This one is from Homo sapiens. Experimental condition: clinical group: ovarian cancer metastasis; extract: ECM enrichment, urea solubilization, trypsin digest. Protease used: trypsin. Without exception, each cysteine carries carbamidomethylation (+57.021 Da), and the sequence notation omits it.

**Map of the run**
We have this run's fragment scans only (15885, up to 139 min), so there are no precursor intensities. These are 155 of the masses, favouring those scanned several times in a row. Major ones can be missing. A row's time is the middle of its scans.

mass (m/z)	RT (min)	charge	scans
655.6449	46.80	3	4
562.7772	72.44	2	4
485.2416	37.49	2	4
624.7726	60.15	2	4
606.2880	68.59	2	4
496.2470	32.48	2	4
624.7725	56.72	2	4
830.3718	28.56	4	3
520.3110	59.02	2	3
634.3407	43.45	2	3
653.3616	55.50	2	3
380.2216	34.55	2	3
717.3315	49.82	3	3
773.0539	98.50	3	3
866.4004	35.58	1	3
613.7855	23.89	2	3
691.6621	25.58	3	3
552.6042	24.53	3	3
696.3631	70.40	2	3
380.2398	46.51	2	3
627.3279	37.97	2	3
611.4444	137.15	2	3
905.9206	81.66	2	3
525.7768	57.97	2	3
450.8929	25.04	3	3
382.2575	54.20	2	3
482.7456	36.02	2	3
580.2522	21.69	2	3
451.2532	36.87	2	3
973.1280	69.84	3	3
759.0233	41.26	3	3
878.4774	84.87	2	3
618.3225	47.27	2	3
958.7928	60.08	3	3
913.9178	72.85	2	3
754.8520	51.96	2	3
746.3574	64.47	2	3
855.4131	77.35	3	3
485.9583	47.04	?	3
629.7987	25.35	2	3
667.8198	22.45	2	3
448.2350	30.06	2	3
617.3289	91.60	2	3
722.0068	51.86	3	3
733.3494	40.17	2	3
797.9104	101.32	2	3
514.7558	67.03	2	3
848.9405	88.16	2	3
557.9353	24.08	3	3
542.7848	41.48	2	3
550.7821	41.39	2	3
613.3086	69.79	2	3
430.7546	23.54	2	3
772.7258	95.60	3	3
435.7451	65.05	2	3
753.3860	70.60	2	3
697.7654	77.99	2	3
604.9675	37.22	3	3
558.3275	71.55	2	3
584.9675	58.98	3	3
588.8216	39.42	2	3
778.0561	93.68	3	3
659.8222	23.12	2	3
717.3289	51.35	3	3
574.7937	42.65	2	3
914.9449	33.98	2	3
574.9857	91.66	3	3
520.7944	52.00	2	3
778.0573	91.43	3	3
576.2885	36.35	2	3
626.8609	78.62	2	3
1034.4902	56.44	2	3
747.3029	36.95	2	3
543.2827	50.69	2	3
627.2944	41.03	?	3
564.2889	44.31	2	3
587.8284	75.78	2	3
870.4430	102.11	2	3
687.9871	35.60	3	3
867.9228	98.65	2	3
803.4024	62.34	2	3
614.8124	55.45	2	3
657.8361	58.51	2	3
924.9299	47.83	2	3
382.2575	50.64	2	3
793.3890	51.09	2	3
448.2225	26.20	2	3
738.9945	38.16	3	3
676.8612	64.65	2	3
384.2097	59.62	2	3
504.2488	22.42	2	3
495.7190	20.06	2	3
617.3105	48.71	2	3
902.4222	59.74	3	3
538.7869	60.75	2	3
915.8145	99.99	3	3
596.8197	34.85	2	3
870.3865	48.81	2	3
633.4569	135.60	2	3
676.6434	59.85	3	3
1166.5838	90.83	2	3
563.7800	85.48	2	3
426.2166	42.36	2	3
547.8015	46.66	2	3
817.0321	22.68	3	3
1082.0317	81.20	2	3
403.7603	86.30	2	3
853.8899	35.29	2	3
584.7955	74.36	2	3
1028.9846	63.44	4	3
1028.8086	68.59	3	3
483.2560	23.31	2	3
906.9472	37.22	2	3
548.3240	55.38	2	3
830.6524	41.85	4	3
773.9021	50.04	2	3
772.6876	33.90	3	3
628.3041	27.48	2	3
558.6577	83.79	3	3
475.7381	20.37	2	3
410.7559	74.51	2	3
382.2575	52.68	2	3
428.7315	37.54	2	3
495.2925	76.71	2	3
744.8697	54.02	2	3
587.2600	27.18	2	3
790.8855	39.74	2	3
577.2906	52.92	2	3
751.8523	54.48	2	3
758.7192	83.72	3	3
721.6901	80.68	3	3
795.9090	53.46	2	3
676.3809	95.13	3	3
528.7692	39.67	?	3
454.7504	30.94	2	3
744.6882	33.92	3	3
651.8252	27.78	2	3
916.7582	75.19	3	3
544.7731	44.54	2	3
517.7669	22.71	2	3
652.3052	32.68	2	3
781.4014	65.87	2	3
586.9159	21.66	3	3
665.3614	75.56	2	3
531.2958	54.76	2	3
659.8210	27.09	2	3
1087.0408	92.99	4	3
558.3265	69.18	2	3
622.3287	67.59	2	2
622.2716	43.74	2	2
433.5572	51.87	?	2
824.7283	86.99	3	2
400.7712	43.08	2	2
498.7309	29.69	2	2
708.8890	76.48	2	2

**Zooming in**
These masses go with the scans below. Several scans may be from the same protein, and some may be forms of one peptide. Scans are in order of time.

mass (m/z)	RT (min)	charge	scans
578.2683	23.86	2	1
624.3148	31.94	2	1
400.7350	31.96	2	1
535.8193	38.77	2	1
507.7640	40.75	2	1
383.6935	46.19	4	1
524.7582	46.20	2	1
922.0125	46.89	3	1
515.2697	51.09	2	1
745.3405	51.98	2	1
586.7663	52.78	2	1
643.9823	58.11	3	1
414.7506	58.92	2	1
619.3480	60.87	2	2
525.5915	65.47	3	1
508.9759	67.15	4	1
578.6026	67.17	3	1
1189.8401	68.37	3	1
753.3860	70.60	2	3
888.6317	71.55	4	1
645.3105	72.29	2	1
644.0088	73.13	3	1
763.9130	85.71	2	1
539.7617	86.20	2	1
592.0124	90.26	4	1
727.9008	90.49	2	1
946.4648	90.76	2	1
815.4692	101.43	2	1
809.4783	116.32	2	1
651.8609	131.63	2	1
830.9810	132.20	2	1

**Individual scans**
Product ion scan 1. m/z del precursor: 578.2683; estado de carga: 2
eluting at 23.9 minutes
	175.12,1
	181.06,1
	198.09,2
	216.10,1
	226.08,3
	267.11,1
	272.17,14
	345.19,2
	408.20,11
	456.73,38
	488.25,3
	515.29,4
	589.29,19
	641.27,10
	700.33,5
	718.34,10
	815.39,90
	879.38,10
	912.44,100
Interpretation: QDPPETSEPR
Match probability: 0.99
From: Laminin subunit alpha-4 (LAMA4, Q16363)
Annotated peaks:
m/z 175.12: y1
m/z 216.10: a2
m/z 226.08: b2-H2O
m/z 272.17: y2
m/z 408.20: y7^2+
m/z 456.73: y8^2+
m/z 488.25: y4
m/z 589.29: y5
m/z 641.27: int(PPETSE)
m/z 700.33: y6-H2O
m/z 718.34: y6
m/z 815.39: y7
m/z 912.44: y8

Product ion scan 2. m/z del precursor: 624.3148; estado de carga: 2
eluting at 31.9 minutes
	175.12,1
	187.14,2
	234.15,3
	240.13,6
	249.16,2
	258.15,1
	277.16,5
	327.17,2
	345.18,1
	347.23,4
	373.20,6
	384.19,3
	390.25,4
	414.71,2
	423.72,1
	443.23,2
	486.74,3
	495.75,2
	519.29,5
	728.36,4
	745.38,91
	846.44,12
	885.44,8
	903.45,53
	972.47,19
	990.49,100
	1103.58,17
Interpretation: (+43.01)-TLSGTPEESKR
Match probability: 0.90
From: a variant or close relative of Collagen alpha-3(VI) chain (COL6A3, P12111)
Annotated peaks:
m/z 175.12: y1
m/z 240.13: b2-H2O
m/z 258.15: b2
m/z 327.17: b3-H2O
m/z 345.18: b3
m/z 373.20: y6^2+
m/z 384.19: b4-H2O
m/z 390.25: y3
m/z 414.71: y7-H2O^2+
m/z 423.72: y7^2+
m/z 443.23: y8-H2O^2+
m/z 486.74: y9-H2O^2+
m/z 495.75: y9^2+
m/z 519.29: y4
m/z 728.36: y6-NH3
m/z 745.38: y6
m/z 846.44: y7
m/z 885.44: y8-H2O
m/z 903.45: y8
m/z 972.47: y9-H2O
m/z 990.49: y9
m/z 1103.58: y10

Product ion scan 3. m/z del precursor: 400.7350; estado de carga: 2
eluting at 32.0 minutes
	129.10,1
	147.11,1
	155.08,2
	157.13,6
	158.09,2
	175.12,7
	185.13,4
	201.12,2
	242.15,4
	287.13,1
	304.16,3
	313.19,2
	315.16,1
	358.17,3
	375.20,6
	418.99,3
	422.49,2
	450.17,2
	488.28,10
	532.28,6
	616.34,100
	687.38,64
Interpretation: LAGAIAER
Match probability: 0.99
From: Laminin subunit beta-2 (LAMB2, P55268)
Annotated peaks:
m/z 157.13: a2
m/z 158.09: y1-NH3
m/z 175.12: y1
m/z 185.13: b2
m/z 242.15: b3
m/z 287.13: y2-NH3
m/z 304.16: y2
m/z 313.19: b4
m/z 358.17: y3-NH3
m/z 375.20: y3
m/z 488.28: y4
m/z 616.34: y6
m/z 687.38: y7

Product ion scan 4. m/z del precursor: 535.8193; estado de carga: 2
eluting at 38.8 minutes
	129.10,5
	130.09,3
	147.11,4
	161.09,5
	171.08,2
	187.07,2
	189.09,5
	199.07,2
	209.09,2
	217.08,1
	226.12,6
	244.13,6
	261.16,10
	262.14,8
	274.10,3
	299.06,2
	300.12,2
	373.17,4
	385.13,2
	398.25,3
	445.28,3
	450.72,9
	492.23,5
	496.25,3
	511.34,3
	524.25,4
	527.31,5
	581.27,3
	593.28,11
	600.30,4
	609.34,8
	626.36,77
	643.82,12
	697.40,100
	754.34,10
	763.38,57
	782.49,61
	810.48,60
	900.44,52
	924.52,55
Interpretation: RQIIDAINK
Match probability: 0.99
From: Collagen alpha-3(VI) chain (COL6A3, P12111)
Annotated peaks:
m/z 129.10: y1-H2O
m/z 130.09: y1-NH3
m/z 147.11: y1
m/z 187.07: int(DA)
m/z 244.13: y2-NH3
m/z 261.16: y2
m/z 398.25: b3
m/z 445.28: y4
m/z 511.34: b4
m/z 527.31: precursor-NH3^2+
m/z 609.34: b5-NH3
m/z 626.36: b5
m/z 697.40: b6
m/z 782.49: a7
m/z 810.48: b7
m/z 924.52: b8

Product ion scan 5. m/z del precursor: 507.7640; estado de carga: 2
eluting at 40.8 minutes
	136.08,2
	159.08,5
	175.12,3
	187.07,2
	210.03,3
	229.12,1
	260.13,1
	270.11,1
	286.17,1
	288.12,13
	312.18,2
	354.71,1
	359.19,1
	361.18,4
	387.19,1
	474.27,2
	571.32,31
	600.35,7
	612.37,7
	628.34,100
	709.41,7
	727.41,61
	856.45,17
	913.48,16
Interpretation: TGEVGPLGER
Match probability: 0.99
From: Collagen alpha-3(V) chain (COL5A3, P25940)
Annotated peaks:
m/z 159.08: b2
m/z 175.12: y1
m/z 187.07: int(GE)
m/z 229.12: int(EV)
m/z 260.13: a3
m/z 270.11: b3-H2O
m/z 286.17: y5^2+
m/z 288.12: b3
m/z 359.19: a4
m/z 361.18: y3
m/z 387.19: b4
m/z 474.27: y4
m/z 571.32: y5
m/z 628.34: y6
m/z 727.41: y7
m/z 856.45: y8
m/z 913.48: y9

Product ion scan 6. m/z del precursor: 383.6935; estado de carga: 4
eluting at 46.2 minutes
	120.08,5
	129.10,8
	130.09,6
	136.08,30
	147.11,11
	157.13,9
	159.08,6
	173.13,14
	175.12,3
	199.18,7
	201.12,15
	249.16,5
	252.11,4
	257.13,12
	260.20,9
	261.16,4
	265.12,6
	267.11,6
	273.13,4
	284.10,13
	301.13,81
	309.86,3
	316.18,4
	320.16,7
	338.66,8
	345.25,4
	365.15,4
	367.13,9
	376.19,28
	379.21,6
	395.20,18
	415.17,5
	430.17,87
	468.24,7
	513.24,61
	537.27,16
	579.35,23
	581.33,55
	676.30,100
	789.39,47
Interpretation: YHEISIIYHNDK
Match probability: 0.99
From: Laminin subunit alpha-4 (LAMA4, Q16363)
Annotated peaks:
m/z 129.10: y1-H2O
m/z 130.09: y1-NH3
m/z 136.08: Y immonium
m/z 147.11: y1
m/z 173.13: int(IS-CO)
m/z 201.12: int(IS)
m/z 252.11: int(HN)
m/z 257.13: y4^2+
m/z 267.11: int(HE)
m/z 273.13: a2
m/z 301.13: b2
m/z 338.66: y5^2+
m/z 367.13: int(HND)
m/z 376.19: y3
m/z 395.20: y6^2+
m/z 415.17: int(YHN)
m/z 430.17: b3
m/z 513.24: y4
m/z 676.30: y5
m/z 789.39: y6

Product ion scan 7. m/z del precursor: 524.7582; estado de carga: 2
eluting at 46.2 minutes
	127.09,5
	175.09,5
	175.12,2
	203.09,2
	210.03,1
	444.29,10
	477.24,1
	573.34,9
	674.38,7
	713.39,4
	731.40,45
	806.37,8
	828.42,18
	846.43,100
Interpretation: AMDGTEGLVR
Match probability: 0.99
From: ATP synthase F(1) complex subunit beta, mitochondrial (ATP5F1B, P06576)
Annotated peaks:
m/z 175.09: a2
m/z 175.12: y1
m/z 203.09: b2
m/z 444.29: y4
m/z 573.34: y5
m/z 674.38: y6
m/z 713.39: y7-H2O
m/z 731.40: y7
m/z 828.42: y8-H2O
m/z 846.43: y8

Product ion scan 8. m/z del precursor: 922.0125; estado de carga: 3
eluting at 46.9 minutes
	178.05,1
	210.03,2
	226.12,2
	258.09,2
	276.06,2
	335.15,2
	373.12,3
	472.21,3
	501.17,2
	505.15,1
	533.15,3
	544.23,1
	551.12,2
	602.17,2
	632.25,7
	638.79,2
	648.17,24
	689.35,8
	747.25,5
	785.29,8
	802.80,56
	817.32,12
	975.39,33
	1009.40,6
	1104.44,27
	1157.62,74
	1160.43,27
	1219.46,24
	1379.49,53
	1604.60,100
Interpretation: PCDCDVGGALDPQCDEGTGQCHCR
Match probability: 0.99
From: Laminin subunit beta-2 (LAMB2, P55268)
Annotated peaks:
m/z 226.12: int(PQ)
m/z 258.09: b2
m/z 276.06: int(CD)
m/z 335.15: y2
m/z 373.12: b3
m/z 472.21: y3
m/z 501.17: int(DPQC)
m/z 505.15: a4
m/z 533.15: b4
m/z 551.12: int(CDCD)
m/z 648.17: b5
m/z 747.25: b6
m/z 802.80: y13^2+
m/z 817.32: y6
m/z 975.39: y8
m/z 1009.40: y18^2+
m/z 1160.43: b11
m/z 1219.46: y10
m/z 1379.49: y11
m/z 1604.60: y13

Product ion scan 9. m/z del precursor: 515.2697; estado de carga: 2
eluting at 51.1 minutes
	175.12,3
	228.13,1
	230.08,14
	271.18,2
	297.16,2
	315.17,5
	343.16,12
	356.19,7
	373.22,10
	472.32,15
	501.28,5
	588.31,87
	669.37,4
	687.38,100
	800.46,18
Interpretation: (+43.01)-DALVSQPTR
Match probability: 0.85
Other candidates: something unlisted (0.15)
From: Collagen alpha-1(XIV) chain (COL14A1, Q05707)
Annotated peaks:
m/z 175.12: y1
m/z 230.08: b2
m/z 315.17: a3
m/z 343.16: b3
m/z 356.19: y3-NH3
m/z 373.22: y3
m/z 501.28: y4
m/z 588.31: y5
m/z 669.37: y6-H2O
m/z 687.38: y6
m/z 800.46: y7

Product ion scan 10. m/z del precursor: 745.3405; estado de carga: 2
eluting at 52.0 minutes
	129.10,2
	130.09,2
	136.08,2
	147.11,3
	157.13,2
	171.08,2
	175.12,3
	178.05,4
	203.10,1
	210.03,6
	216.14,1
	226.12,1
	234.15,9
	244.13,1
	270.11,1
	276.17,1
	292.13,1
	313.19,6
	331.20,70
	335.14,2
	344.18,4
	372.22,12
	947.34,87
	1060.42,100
Interpretation: (+43.01)-YQCHEEGLVPSK
Match probability: 0.90
From: Laminin subunit beta-2 (LAMB2, P55268)
Annotated peaks:
m/z 129.10: y1-H2O
m/z 130.09: y1-NH3
m/z 136.08: Y immonium
m/z 147.11: y1
m/z 216.14: y2-H2O
m/z 234.15: y2
m/z 313.19: y3-H2O
m/z 331.20: y3
m/z 335.14: b2
m/z 947.34: b7
m/z 1060.42: b8

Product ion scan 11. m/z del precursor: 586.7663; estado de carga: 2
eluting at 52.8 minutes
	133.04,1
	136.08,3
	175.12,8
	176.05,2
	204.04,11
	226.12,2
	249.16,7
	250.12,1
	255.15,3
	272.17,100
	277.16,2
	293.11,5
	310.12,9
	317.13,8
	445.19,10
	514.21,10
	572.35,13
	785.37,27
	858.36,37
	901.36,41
Interpretation: (+43.01)-CIAGFHGDPR
Match probability: 0.90
From: Laminin subunit beta-2 (LAMB2, P55268)
Annotated peaks:
m/z 133.04: C(cam) immonium
m/z 175.12: y1
m/z 176.05: a1
m/z 204.04: b1
m/z 255.15: y2-NH3
m/z 272.17: y2
m/z 310.12: int(HGD)
m/z 317.13: b2
m/z 445.19: b4
m/z 785.37: y7
m/z 901.36: b8

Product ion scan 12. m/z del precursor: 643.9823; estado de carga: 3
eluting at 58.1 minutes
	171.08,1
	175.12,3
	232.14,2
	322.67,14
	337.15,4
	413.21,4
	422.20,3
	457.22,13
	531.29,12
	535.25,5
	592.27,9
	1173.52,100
Interpretation: GPP(+15.99)GPP(+15.99)GPP(+15.99)GEQGLP(+15.99)GLEGR
Match probability: 0.15
Other candidates: GP(+15.99)PGPP(+15.99)GPP(+15.99)GEQGLP(+15.99)GLEGR (0.15); something unlisted (0.70)
The doubt is over which residue is modified.
From: Collagen alpha-3(V) chain (COL5A3, P25940), if the peptide is right
Annotated peaks, assuming the first:
m/z 171.08: int(P(+15.99)G)
m/z 175.12: y1
m/z 232.14: y2
m/z 322.67: y6^2+
m/z 422.20: b5
m/z 531.29: y5
m/z 535.25: b6
m/z 592.27: b7
m/z 1173.52: b13

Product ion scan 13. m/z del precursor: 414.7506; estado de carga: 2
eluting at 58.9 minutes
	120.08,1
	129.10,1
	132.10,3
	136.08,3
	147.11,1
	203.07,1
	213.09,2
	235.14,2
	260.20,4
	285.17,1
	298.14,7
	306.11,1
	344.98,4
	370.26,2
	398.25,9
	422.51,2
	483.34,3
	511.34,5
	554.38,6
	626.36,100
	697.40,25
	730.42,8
Against scan 4, this peptide measures about 242.14 Da lighter. The peaks in common include scan 4's b3, b4, b5 and b6.
Interpretation: RQIIDAI
Match probability: 0.98
From: Collagen alpha-3(VI) chain (COL6A3, P12111)
Annotated peaks:
m/z 132.10: y1
m/z 285.17: b2
m/z 370.26: a3
m/z 398.25: b3
m/z 483.34: a4
m/z 511.34: b4
m/z 626.36: b5
m/z 697.40: b6

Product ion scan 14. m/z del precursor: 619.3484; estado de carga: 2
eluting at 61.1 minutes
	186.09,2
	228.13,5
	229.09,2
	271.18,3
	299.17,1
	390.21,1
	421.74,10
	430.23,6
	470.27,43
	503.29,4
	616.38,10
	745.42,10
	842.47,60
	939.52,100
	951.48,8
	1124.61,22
Interpretation: IGGAPPEILQSR
Match probability: 0.99
From: Laminin subunit alpha-4 (LAMA4, Q16363)
Annotated peaks:
m/z 186.09: int(GGA)
m/z 228.13: b3
m/z 271.18: a4
m/z 299.17: b4
m/z 390.21: y3
m/z 421.74: y7^2+
m/z 470.27: y8^2+
m/z 503.29: y4
m/z 616.38: y5
m/z 745.42: y6
m/z 842.47: y7
m/z 939.52: y8
m/z 1124.61: y11

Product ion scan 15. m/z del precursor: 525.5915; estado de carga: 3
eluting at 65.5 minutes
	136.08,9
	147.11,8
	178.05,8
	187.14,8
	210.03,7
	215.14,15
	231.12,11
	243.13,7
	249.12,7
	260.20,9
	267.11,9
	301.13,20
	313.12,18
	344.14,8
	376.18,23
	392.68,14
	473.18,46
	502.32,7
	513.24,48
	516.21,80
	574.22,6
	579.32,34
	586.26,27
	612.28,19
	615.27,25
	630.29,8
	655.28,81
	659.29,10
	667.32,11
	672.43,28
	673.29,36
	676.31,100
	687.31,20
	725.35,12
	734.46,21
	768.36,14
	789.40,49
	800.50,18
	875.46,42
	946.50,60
Against scan 6, this peptide measures about 43.01 Da heavier. Recurring here: that scan's y1, y3, y4 and y5. Moved by the same mass: that scan's b2 to 344.14, b3 to 473.18.
Interpretation: (+43.01)-YHEISIIYHNDK
Match probability: 0.85
Other candidates: something unlisted (0.15)
From: Laminin subunit alpha-4 (LAMA4, Q16363)
Annotated peaks:
m/z 136.08: Y immonium
m/z 147.11: y1
m/z 215.14: int(EI-CO)
m/z 243.13: int(EI)
m/z 267.11: int(HE)
m/z 301.13: int(YH)
m/z 344.14: b2
m/z 376.18: y3
m/z 473.18: b3
m/z 513.24: y4
m/z 586.26: b4
m/z 655.28: b5-H2O
m/z 673.29: b5
m/z 676.31: y5
m/z 768.36: b6-H2O

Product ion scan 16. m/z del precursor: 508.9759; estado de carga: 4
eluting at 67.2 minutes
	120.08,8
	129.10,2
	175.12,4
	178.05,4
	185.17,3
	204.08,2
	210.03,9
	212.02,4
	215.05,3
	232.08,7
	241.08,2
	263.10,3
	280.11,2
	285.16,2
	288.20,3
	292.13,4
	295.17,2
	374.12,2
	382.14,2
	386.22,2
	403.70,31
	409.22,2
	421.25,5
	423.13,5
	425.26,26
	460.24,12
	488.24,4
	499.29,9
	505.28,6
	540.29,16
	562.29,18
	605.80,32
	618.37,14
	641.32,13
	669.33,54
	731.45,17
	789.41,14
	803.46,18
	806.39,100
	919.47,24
Interpretation: ACFDEEASGFIHEDHLR
Match probability: 0.99
From: Myosin regulatory light polypeptide 9 (MYL9, P24844)
Annotated peaks:
m/z 120.08: F immonium
m/z 175.12: y1
m/z 204.08: a2
m/z 232.08: b2
m/z 263.10: int(FD)
m/z 288.20: y2
m/z 292.13: int(SGF)
m/z 382.14: int(HED)
m/z 403.70: y6^2+
m/z 423.13: int(CFD)
m/z 425.26: y3
m/z 460.24: y7^2+
m/z 540.29: y4
m/z 562.29: y9^2+
m/z 605.80: y10^2+
m/z 641.32: y11^2+
m/z 669.33: y5
m/z 806.39: y6
m/z 919.47: y7

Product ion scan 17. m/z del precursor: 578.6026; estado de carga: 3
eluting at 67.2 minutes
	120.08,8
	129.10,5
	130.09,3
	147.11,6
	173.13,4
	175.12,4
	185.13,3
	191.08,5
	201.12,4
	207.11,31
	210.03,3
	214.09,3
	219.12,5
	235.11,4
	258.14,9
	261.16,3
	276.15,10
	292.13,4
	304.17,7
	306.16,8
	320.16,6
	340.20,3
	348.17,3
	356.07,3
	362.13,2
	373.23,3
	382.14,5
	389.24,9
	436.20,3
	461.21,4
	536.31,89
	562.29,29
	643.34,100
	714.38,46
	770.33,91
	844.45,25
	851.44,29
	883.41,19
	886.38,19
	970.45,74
Interpretation: SFM(+15.99)VN(+0.98)WTHAPGNVEK
Match probability: 0.90
From: Collagen alpha-1(XIV) chain (COL14A1, Q05707)
Annotated peaks:
m/z 120.08: F immonium
m/z 129.10: y1-H2O
m/z 130.09: y1-NH3
m/z 147.11: y1
m/z 207.11: a2
m/z 235.11: b2
m/z 258.14: y2-H2O
m/z 276.15: y2
m/z 382.14: b3
m/z 643.34: y6
m/z 714.38: y7
m/z 851.44: y8

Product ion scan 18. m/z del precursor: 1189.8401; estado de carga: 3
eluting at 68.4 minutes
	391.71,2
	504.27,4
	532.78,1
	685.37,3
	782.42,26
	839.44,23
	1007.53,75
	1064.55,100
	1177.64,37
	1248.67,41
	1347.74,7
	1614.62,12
Interpretation: DDESCPDLPHSCSCSETNEVALGPAGPP(+15.99)GGP(+15.99)GLR
Match probability: 0.35
Other candidates: something unlisted (0.65)
From: Collagen alpha-1(XIV) chain (COL14A1, Q05707), if the peptide is right
Annotated peaks:
m/z 391.71: y8^2+
m/z 504.27: y11^2+
m/z 532.78: y12^2+
m/z 685.37: y7
m/z 782.42: y8
m/z 839.44: y9
m/z 1007.53: y11
m/z 1064.55: y12
m/z 1177.64: y13
m/z 1248.67: y14
m/z 1347.74: y15

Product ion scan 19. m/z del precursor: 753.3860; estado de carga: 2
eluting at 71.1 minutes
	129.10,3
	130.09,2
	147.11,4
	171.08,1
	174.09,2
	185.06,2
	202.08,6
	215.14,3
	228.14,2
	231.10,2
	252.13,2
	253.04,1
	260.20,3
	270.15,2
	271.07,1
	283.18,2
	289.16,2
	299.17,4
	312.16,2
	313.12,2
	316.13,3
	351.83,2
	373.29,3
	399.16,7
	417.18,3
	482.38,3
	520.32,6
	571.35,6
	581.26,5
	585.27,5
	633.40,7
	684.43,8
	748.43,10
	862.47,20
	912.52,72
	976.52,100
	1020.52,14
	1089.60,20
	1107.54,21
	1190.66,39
Interpretation: NSNTLNNDIM(+15.99)LIK
Match probability: 0.99
From: Serine protease 1 (PRSS1, P00760, Bos taurus), a common contaminant
Annotated peaks:
m/z 129.10: y1-H2O
m/z 130.09: y1-NH3
m/z 147.11: y1
m/z 174.09: a2
m/z 185.06: b2-NH3
m/z 202.08: b2
m/z 215.14: int(TL)
m/z 228.14: int(LN)
m/z 260.20: y2
m/z 316.13: b3
m/z 373.29: y3
m/z 399.16: b4-H2O
m/z 417.18: b4
m/z 520.32: y4
m/z 633.40: y5
m/z 684.43: y6-CH4SO
m/z 748.43: y6
m/z 862.47: y7
m/z 912.52: y8-CH4SO
m/z 976.52: y8
m/z 1089.60: y9
m/z 1190.66: y10

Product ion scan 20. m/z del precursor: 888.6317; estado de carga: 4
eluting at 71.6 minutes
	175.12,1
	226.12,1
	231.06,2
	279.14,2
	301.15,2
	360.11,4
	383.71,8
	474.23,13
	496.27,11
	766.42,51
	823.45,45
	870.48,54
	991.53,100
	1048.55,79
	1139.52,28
Interpretation: DDESCPDLPHSCSCSETNEVALGPAGPP(+15.99)GGPGLR
Match probability: 0.20
Other candidates: DDESCPDLPHSCSCSETNEVALGPAGPPGGP(+15.99)GLR (0.20); something unlisted (0.60)
The doubt is over which residue is modified.
From: Collagen alpha-1(XIV) chain (COL14A1, Q05707), if the peptide is right
Annotated peaks, assuming the first:
m/z 175.12: y1
m/z 226.12: int(GPA)
m/z 231.06: b2
m/z 360.11: b3
m/z 383.71: y8^2+
m/z 496.27: y11^2+
m/z 766.42: y8
m/z 823.45: y9
m/z 991.53: y11
m/z 1048.55: y12

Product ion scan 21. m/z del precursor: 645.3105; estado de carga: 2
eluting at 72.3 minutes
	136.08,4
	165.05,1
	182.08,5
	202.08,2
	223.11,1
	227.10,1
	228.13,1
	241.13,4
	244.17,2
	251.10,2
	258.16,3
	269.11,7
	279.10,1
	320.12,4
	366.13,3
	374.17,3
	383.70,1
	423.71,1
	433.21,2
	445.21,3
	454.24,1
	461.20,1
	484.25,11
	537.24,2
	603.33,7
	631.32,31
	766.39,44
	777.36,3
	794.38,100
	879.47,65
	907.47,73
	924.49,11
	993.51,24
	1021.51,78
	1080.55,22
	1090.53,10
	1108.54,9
Interpretation: TRPEFYLNSY
Match probability: 0.99
From: Collagen alpha-3(VI) chain (COL6A3, P12111)
Annotated peaks:
m/z 136.08: Y immonium
m/z 182.08: y1
m/z 202.08: int(NS)
m/z 227.10: int(PE)
m/z 228.13: int(LN)
m/z 241.13: b2-NH3
m/z 251.10: y2-H2O
m/z 258.16: b2
m/z 269.11: y2
m/z 366.13: y3-NH3
m/z 374.17: int(PEF)
m/z 454.24: b7^2+
m/z 484.25: b4
m/z 537.24: int(PEFY)
m/z 603.33: a5
m/z 631.32: b5
m/z 766.39: a6
m/z 777.36: b6-NH3
m/z 794.38: b6
m/z 879.47: a7
m/z 907.47: b7
m/z 993.51: a8
m/z 1021.51: b8
m/z 1080.55: a9
m/z 1090.53: b9-H2O
m/z 1108.54: b9

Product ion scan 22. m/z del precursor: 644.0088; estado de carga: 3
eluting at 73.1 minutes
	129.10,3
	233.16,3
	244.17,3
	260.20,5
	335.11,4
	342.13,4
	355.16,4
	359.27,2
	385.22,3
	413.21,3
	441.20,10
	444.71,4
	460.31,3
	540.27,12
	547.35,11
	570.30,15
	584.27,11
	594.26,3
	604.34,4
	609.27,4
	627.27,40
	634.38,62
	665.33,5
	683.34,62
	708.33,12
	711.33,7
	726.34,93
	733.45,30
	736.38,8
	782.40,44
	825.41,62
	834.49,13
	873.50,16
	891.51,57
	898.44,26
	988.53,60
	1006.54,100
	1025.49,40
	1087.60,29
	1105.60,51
Interpretation: (+43.01)-GGKPDEVVVDGTVSSTVLK
Match probability: 0.75
Other candidates: something unlisted (0.25)
From: Collagen alpha-1(XIV) chain (COL14A1, Q05707), if the peptide is right
Annotated peaks:
m/z 129.10: y1-H2O
m/z 260.20: y2
m/z 342.13: int(PDE)
m/z 355.16: b7-NH3^2+
m/z 359.27: y3
m/z 413.21: b8^2+
m/z 441.20: int(PDEV)
m/z 460.31: y4
m/z 540.27: int(PDEVV)
m/z 547.35: y5
m/z 609.27: b6-H2O
m/z 627.27: b6
m/z 634.38: y6
m/z 683.34: b14-H2O^2+
m/z 708.33: b7-H2O
m/z 726.34: b7
m/z 733.45: y7
m/z 825.41: b8
m/z 834.49: y8
m/z 873.50: y9-H2O
m/z 891.51: y9
m/z 988.53: y10-H2O
m/z 1006.54: y10
m/z 1087.60: y11-H2O
m/z 1105.60: y11

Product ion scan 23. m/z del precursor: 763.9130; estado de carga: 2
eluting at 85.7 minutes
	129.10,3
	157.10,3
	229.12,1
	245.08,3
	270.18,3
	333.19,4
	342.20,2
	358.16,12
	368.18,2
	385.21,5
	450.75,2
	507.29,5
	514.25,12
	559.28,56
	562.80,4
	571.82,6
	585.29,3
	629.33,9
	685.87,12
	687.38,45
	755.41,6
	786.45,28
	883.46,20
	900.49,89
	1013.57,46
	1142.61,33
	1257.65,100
Interpretation: (+43.01)-IIDELNVKPEGTR
Match probability: 0.75
Other candidates: something unlisted (0.25)
From: Collagen alpha-3(VI) chain (COL6A3, P12111), if the peptide is right
Annotated peaks:
m/z 129.10: a1
m/z 157.10: b1
m/z 229.12: int(ID)
m/z 245.08: int(DE)
m/z 270.18: b2
m/z 333.19: y3
m/z 358.16: int(IDE)
m/z 385.21: b3
m/z 450.75: y8^2+
m/z 507.29: y9^2+
m/z 514.25: b4
m/z 559.28: y5
m/z 562.80: y10-H2O^2+
m/z 571.82: y10^2+
m/z 629.33: y11^2+
m/z 685.87: y12^2+
m/z 687.38: y6
m/z 755.41: precursor-NH3^2+
m/z 786.45: y7
m/z 883.46: y8-NH3
m/z 900.49: y8
m/z 1013.57: y9
m/z 1142.61: y10
m/z 1257.65: y11

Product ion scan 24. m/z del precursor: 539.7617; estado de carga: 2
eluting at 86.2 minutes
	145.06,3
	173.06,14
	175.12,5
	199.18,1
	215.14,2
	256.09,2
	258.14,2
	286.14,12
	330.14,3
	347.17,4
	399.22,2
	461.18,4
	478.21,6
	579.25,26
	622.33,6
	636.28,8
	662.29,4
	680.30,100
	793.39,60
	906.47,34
Interpretation: (+43.01)-ELLTTMGDR
Match probability: 0.90
From: Myosin regulatory light polypeptide 9 (MYL9, P24844) (or a close relative)
Annotated peaks:
m/z 145.06: a1
m/z 173.06: b1
m/z 175.12: y1
m/z 215.14: int(LT)
m/z 258.14: a2
m/z 286.14: b2
m/z 330.14: y3-NH3
m/z 347.17: y3
m/z 399.22: b3
m/z 461.18: y4-NH3
m/z 478.21: y4
m/z 579.25: y5
m/z 662.29: y6-H2O
m/z 680.30: y6
m/z 793.39: y7
m/z 906.47: y8

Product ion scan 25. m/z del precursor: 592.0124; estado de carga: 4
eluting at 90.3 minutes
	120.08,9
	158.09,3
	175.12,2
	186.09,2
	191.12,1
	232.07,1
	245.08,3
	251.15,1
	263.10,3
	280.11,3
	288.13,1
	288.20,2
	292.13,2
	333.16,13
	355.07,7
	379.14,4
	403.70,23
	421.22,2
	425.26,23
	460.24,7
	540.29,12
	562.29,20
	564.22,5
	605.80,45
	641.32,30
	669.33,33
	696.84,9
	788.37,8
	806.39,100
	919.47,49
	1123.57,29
Against scan 16, this peptide measures about 332.15 Da heavier. Recurring here: that scan's y5, y6, y6^2+, y7, y7^2+, y9^2+, y10^2+ and y11^2+. Shifted by that mass: scan 16's b2 to 564.22 (b5 here).
Interpretation: NAFACFDEEASGFIHEDHLR
Match probability: 0.99
From: Myosin regulatory light polypeptide 9 (MYL9, P24844)
Annotated peaks:
m/z 120.08: F immonium
m/z 158.09: a2
m/z 175.12: y1
m/z 186.09: b2
m/z 232.07: int(AC)
m/z 245.08: int(DE)
m/z 251.15: int(IH)
m/z 263.10: int(FD)
m/z 288.20: y2
m/z 292.13: int(SGF)
m/z 333.16: b3
m/z 379.14: int(FAC)
m/z 403.70: y6^2+
m/z 425.26: y3
m/z 460.24: y7^2+
m/z 540.29: y4
m/z 562.29: y9^2+
m/z 564.22: b5
m/z 605.80: y10^2+
m/z 641.32: y11^2+
m/z 669.33: y5
m/z 696.84: y12-H2O^2+
m/z 806.39: y6
m/z 919.47: y7
m/z 1123.57: y9

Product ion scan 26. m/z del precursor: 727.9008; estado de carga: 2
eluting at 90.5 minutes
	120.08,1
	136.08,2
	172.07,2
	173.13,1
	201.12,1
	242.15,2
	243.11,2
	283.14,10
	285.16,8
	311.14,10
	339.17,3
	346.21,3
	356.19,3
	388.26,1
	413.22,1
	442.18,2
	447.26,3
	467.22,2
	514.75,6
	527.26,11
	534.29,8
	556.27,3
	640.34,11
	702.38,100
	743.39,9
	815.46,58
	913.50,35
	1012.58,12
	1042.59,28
Interpretation: (+43.01)-GALQNIIPASTGAAK
Match probability: 0.85
Other candidates: something unlisted (0.15)
From: Glyceraldehyde-3-phosphate dehydrogenase (GAPDH, P04406)
Annotated peaks:
m/z 172.07: b2
m/z 201.12: y2-NH3
m/z 242.15: int(LQ)
m/z 243.11: int(QN)
m/z 285.16: b3
m/z 346.21: y4
m/z 356.19: int(LQN)
m/z 413.22: b4
m/z 447.26: y5
m/z 527.26: b5
m/z 534.29: y6
m/z 640.34: b6
m/z 702.38: y8
m/z 815.46: y9
m/z 1042.59: y11

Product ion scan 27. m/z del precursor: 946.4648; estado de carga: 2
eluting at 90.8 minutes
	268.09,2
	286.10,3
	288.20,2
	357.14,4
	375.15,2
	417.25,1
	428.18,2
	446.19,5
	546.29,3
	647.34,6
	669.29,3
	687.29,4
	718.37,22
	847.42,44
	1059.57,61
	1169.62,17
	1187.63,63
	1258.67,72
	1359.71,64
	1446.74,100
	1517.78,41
Interpretation: N(+0.98)TSAASTAQLVEATEELR
Match probability: 0.95
From: Laminin subunit beta-2 (LAMB2, P55268)
Annotated peaks:
m/z 286.10: b3-H2O
m/z 288.20: y2
m/z 357.14: b4-H2O
m/z 375.15: b4
m/z 417.25: y3
m/z 428.18: b5-H2O
m/z 446.19: b5
m/z 546.29: y4
m/z 647.34: y5
m/z 687.29: b8-H2O
m/z 718.37: y6
m/z 847.42: y7
m/z 1059.57: y9
m/z 1169.62: y10-H2O
m/z 1187.63: y10
m/z 1258.67: y11
m/z 1359.71: y12
m/z 1446.74: y13
m/z 1517.78: y14

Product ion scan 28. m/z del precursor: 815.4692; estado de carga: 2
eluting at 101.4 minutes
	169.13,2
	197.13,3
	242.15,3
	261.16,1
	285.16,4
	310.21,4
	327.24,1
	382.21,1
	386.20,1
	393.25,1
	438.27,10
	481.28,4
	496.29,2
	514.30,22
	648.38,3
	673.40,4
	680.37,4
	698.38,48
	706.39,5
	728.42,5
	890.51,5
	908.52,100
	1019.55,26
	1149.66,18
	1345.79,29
Interpretation: (+43.01)-LQPVLQPLPSPGVGGK
Match probability: 0.40
Other candidates: something unlisted (0.60)
From: Collagen alpha-3(VI) chain (COL6A3, P12111), if the peptide is right
Annotated peaks:
m/z 169.13: int(PV-CO)
m/z 197.13: int(PV)
m/z 242.15: int(LQ)
m/z 261.16: y3
m/z 285.16: b2
m/z 310.21: int(PVL)
m/z 382.21: b3
m/z 438.27: int(QPVL)
m/z 481.28: b4
m/z 514.30: y6
m/z 673.40: y14^2+
m/z 680.37: y8-H2O
m/z 698.38: y8
m/z 728.42: y15-H2O^2+
m/z 890.51: y10-H2O
m/z 908.52: y10
m/z 1019.55: y11-NH3
m/z 1149.66: y12
m/z 1345.79: y14

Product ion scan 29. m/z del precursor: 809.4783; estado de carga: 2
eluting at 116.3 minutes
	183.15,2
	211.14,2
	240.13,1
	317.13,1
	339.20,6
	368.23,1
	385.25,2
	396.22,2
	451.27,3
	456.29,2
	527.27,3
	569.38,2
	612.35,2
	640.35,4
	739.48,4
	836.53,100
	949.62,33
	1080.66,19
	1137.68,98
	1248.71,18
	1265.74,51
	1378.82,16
Interpretation: AAPLQGMLPGLLAPLR
Match probability: 0.99
From: Collagen alpha-3(VI) chain (COL6A3, P12111)
Annotated peaks:
m/z 183.15: int(PL-CO)
m/z 211.14: int(PL)
m/z 240.13: b3
m/z 317.13: int(QGM)
m/z 339.20: int(PLQ)
m/z 368.23: y3-NH3
m/z 385.25: y3
m/z 396.22: int(PLQG)
m/z 456.29: y4
m/z 527.27: int(PLQGM)
m/z 569.38: y5
m/z 640.35: int(PLQGML)
m/z 739.48: y7
m/z 836.53: y8
m/z 949.62: y9
m/z 1080.66: y10
m/z 1137.68: y11
m/z 1248.71: y12-NH3
m/z 1265.74: y12
m/z 1378.82: y13

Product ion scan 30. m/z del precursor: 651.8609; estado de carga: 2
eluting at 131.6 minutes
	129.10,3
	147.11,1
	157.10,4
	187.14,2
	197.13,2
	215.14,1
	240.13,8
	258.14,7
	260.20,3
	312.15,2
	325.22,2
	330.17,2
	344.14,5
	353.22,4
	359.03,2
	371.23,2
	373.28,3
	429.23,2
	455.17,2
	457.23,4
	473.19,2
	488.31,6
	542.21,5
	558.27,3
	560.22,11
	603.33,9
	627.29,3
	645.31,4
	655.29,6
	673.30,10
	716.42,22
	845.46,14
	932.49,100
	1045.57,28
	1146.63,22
Interpretation: (+43.01)-LTLSELDDIIK
Match probability: 0.80
Other candidates: something unlisted (0.20)
From: Laminin subunit alpha-4 (LAMA4, Q16363), if the peptide is right
Annotated peaks:
m/z 129.10: a1
m/z 147.11: y1
m/z 157.10: b1
m/z 187.14: int(TL-CO)
m/z 197.13: int(TL-H2O)
m/z 215.14: int(TL)
m/z 240.13: b2-H2O
m/z 258.14: b2
m/z 260.20: y2
m/z 312.15: int(LSE-H2O)
m/z 330.17: int(LSE)
m/z 344.14: int(LDD)
m/z 353.22: b3-H2O
m/z 371.23: b3
m/z 373.28: y3
m/z 457.23: int(LDDI)
m/z 473.19: int(ELDD)
m/z 488.31: y4
m/z 603.33: y5
m/z 716.42: y6
m/z 845.46: y7
m/z 932.49: y8
m/z 1045.57: y9
m/z 1146.63: y10

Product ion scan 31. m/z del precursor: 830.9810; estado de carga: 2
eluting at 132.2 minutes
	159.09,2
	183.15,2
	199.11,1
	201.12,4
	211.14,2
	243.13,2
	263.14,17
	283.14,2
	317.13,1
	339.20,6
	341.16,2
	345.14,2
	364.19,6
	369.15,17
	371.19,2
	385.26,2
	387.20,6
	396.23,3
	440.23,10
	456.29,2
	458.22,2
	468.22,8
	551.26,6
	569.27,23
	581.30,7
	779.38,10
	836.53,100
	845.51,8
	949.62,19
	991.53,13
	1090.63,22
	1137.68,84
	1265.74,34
Against scan 29, this peptide measures about 43.01 Da heavier. The peaks in common include scan 29's y3, y4, y8, y9, y11 and y12. Moved by the same mass: scan 29's b3 to 283.14.
Interpretation: (+43.01)-AAPLQGMLPGLLAPLR
Match probability: 0.85
Other candidates: something unlisted (0.15)
From: Collagen alpha-3(VI) chain (COL6A3, P12111)
Annotated peaks:
m/z 183.15: int(PL-CO)
m/z 211.14: int(PL)
m/z 283.14: b3
m/z 317.13: int(QGM)
m/z 339.20: int(PLQ)
m/z 385.26: y3
m/z 396.23: b4
m/z 456.29: y4
m/z 581.30: b6
m/z 836.53: y8
m/z 949.62: y9
m/z 1137.68: y11
m/z 1265.74: y12

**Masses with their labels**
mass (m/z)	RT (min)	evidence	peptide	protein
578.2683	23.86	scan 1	QDPPETSEPR	LAMA4
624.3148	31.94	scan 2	(+43.01)-TLSGTPEESKR	a variant or close relative of COL6A3
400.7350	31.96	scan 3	LAGAIAER	LAMB2
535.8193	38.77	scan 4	RQIIDAINK	COL6A3
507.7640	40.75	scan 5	TGEVGPLGER	COL5A3
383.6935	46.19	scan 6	YHEISIIYHNDK	LAMA4
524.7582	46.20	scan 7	AMDGTEGLVR	ATP5F1B
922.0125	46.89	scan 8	PCDCDVGGALDPQCDEGTGQCHCR	LAMB2
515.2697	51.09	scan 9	(+43.01)-DALVSQPTR	COL14A1
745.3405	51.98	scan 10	(+43.01)-YQCHEEGLVPSK	LAMB2
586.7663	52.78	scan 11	(+43.01)-CIAGFHGDPR	LAMB2
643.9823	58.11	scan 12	GPP(+15.99)GPP(+15.99)GPP(+15.99)GEQGLP(+15.99)GLEGR (only a guess)	COL5A3, if the peptide is right
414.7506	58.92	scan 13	RQIIDAI	COL6A3
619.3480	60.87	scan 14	IGGAPPEILQSR	LAMA4
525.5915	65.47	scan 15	(+43.01)-YHEISIIYHNDK	LAMA4
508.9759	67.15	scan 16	ACFDEEASGFIHEDHLR	MYL9
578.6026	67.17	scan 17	SFM(+15.99)VN(+0.98)WTHAPGNVEK	COL14A1
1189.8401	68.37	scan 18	DDESCPDLPHSCSCSETNEVALGPAGPP(+15.99)GGP(+15.99)GLR (only a guess)	COL14A1, if the peptide is right
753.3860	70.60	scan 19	NSNTLNNDIM(+15.99)LIK	PRSS1 of Bos taurus, a contaminant
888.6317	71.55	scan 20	DDESCPDLPHSCSCSETNEVALGPAGPP(+15.99)GGPGLR (only a guess)	COL14A1, if the peptide is right
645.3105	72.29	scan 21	TRPEFYLNSY	COL6A3
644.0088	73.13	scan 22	(+43.01)-GGKPDEVVVDGTVSSTVLK (uncertain)	COL14A1, if the peptide is right
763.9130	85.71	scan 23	(+43.01)-IIDELNVKPEGTR (uncertain)	COL6A3, if the peptide is right
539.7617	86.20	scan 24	(+43.01)-ELLTTMGDR	MYL9 (or a close relative)
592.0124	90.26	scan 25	NAFACFDEEASGFIHEDHLR	MYL9
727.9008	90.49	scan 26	(+43.01)-GALQNIIPASTGAAK	GAPDH
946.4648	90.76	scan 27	N(+0.98)TSAASTAQLVEATEELR	LAMB2
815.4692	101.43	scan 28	(+43.01)-LQPVLQPLPSPGVGGK (only a guess)	COL6A3, if the peptide is right
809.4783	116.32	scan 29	AAPLQGMLPGLLAPLR	COL6A3
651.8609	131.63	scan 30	(+43.01)-LTLSELDDIIK (uncertain)	LAMA4, if the peptide is right
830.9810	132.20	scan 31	(+43.01)-AAPLQGMLPGLLAPLR	COL6A3

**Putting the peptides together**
- Scans 1, 6, 14 and 15: 3 peptides of Laminin subunit alpha-4 (LAMA4, Q16363). These scans cover residues 45-54, 1136-1147 and 1175-1186 of its 1823 residues. Scan 30 may belong here too.
- Scans 2, 4, 13, 21, 29 and 31: 5 peptides of Collagen alpha-3(VI) chain (COL6A3, P12111) or of its close relatives. Scans 23 and 28 may belong here too.
- Scans 3, 8, 10, 11 and 27: 5 peptides of Laminin subunit beta-2 (LAMB2, P55268). These scans cover residues 521-544, 747-758, 908-917, 1249-1266 and 1555-1562 of its 1798 residues.
- Scans 9 and 17: 2 peptides of Collagen alpha-1(XIV) chain (COL14A1, Q05707). These scans cover residues 368-382 and 1267-1275 of its 1796 residues. Scans 18, 20 and 22 may belong here too.
- Scans 16, 24 and 25: 3 peptides of Myosin regulatory light polypeptide 9 (MYL9, P24844). These scans cover residues 105-133 of its 172 residues. 1 of the peptides could also come from a close relative.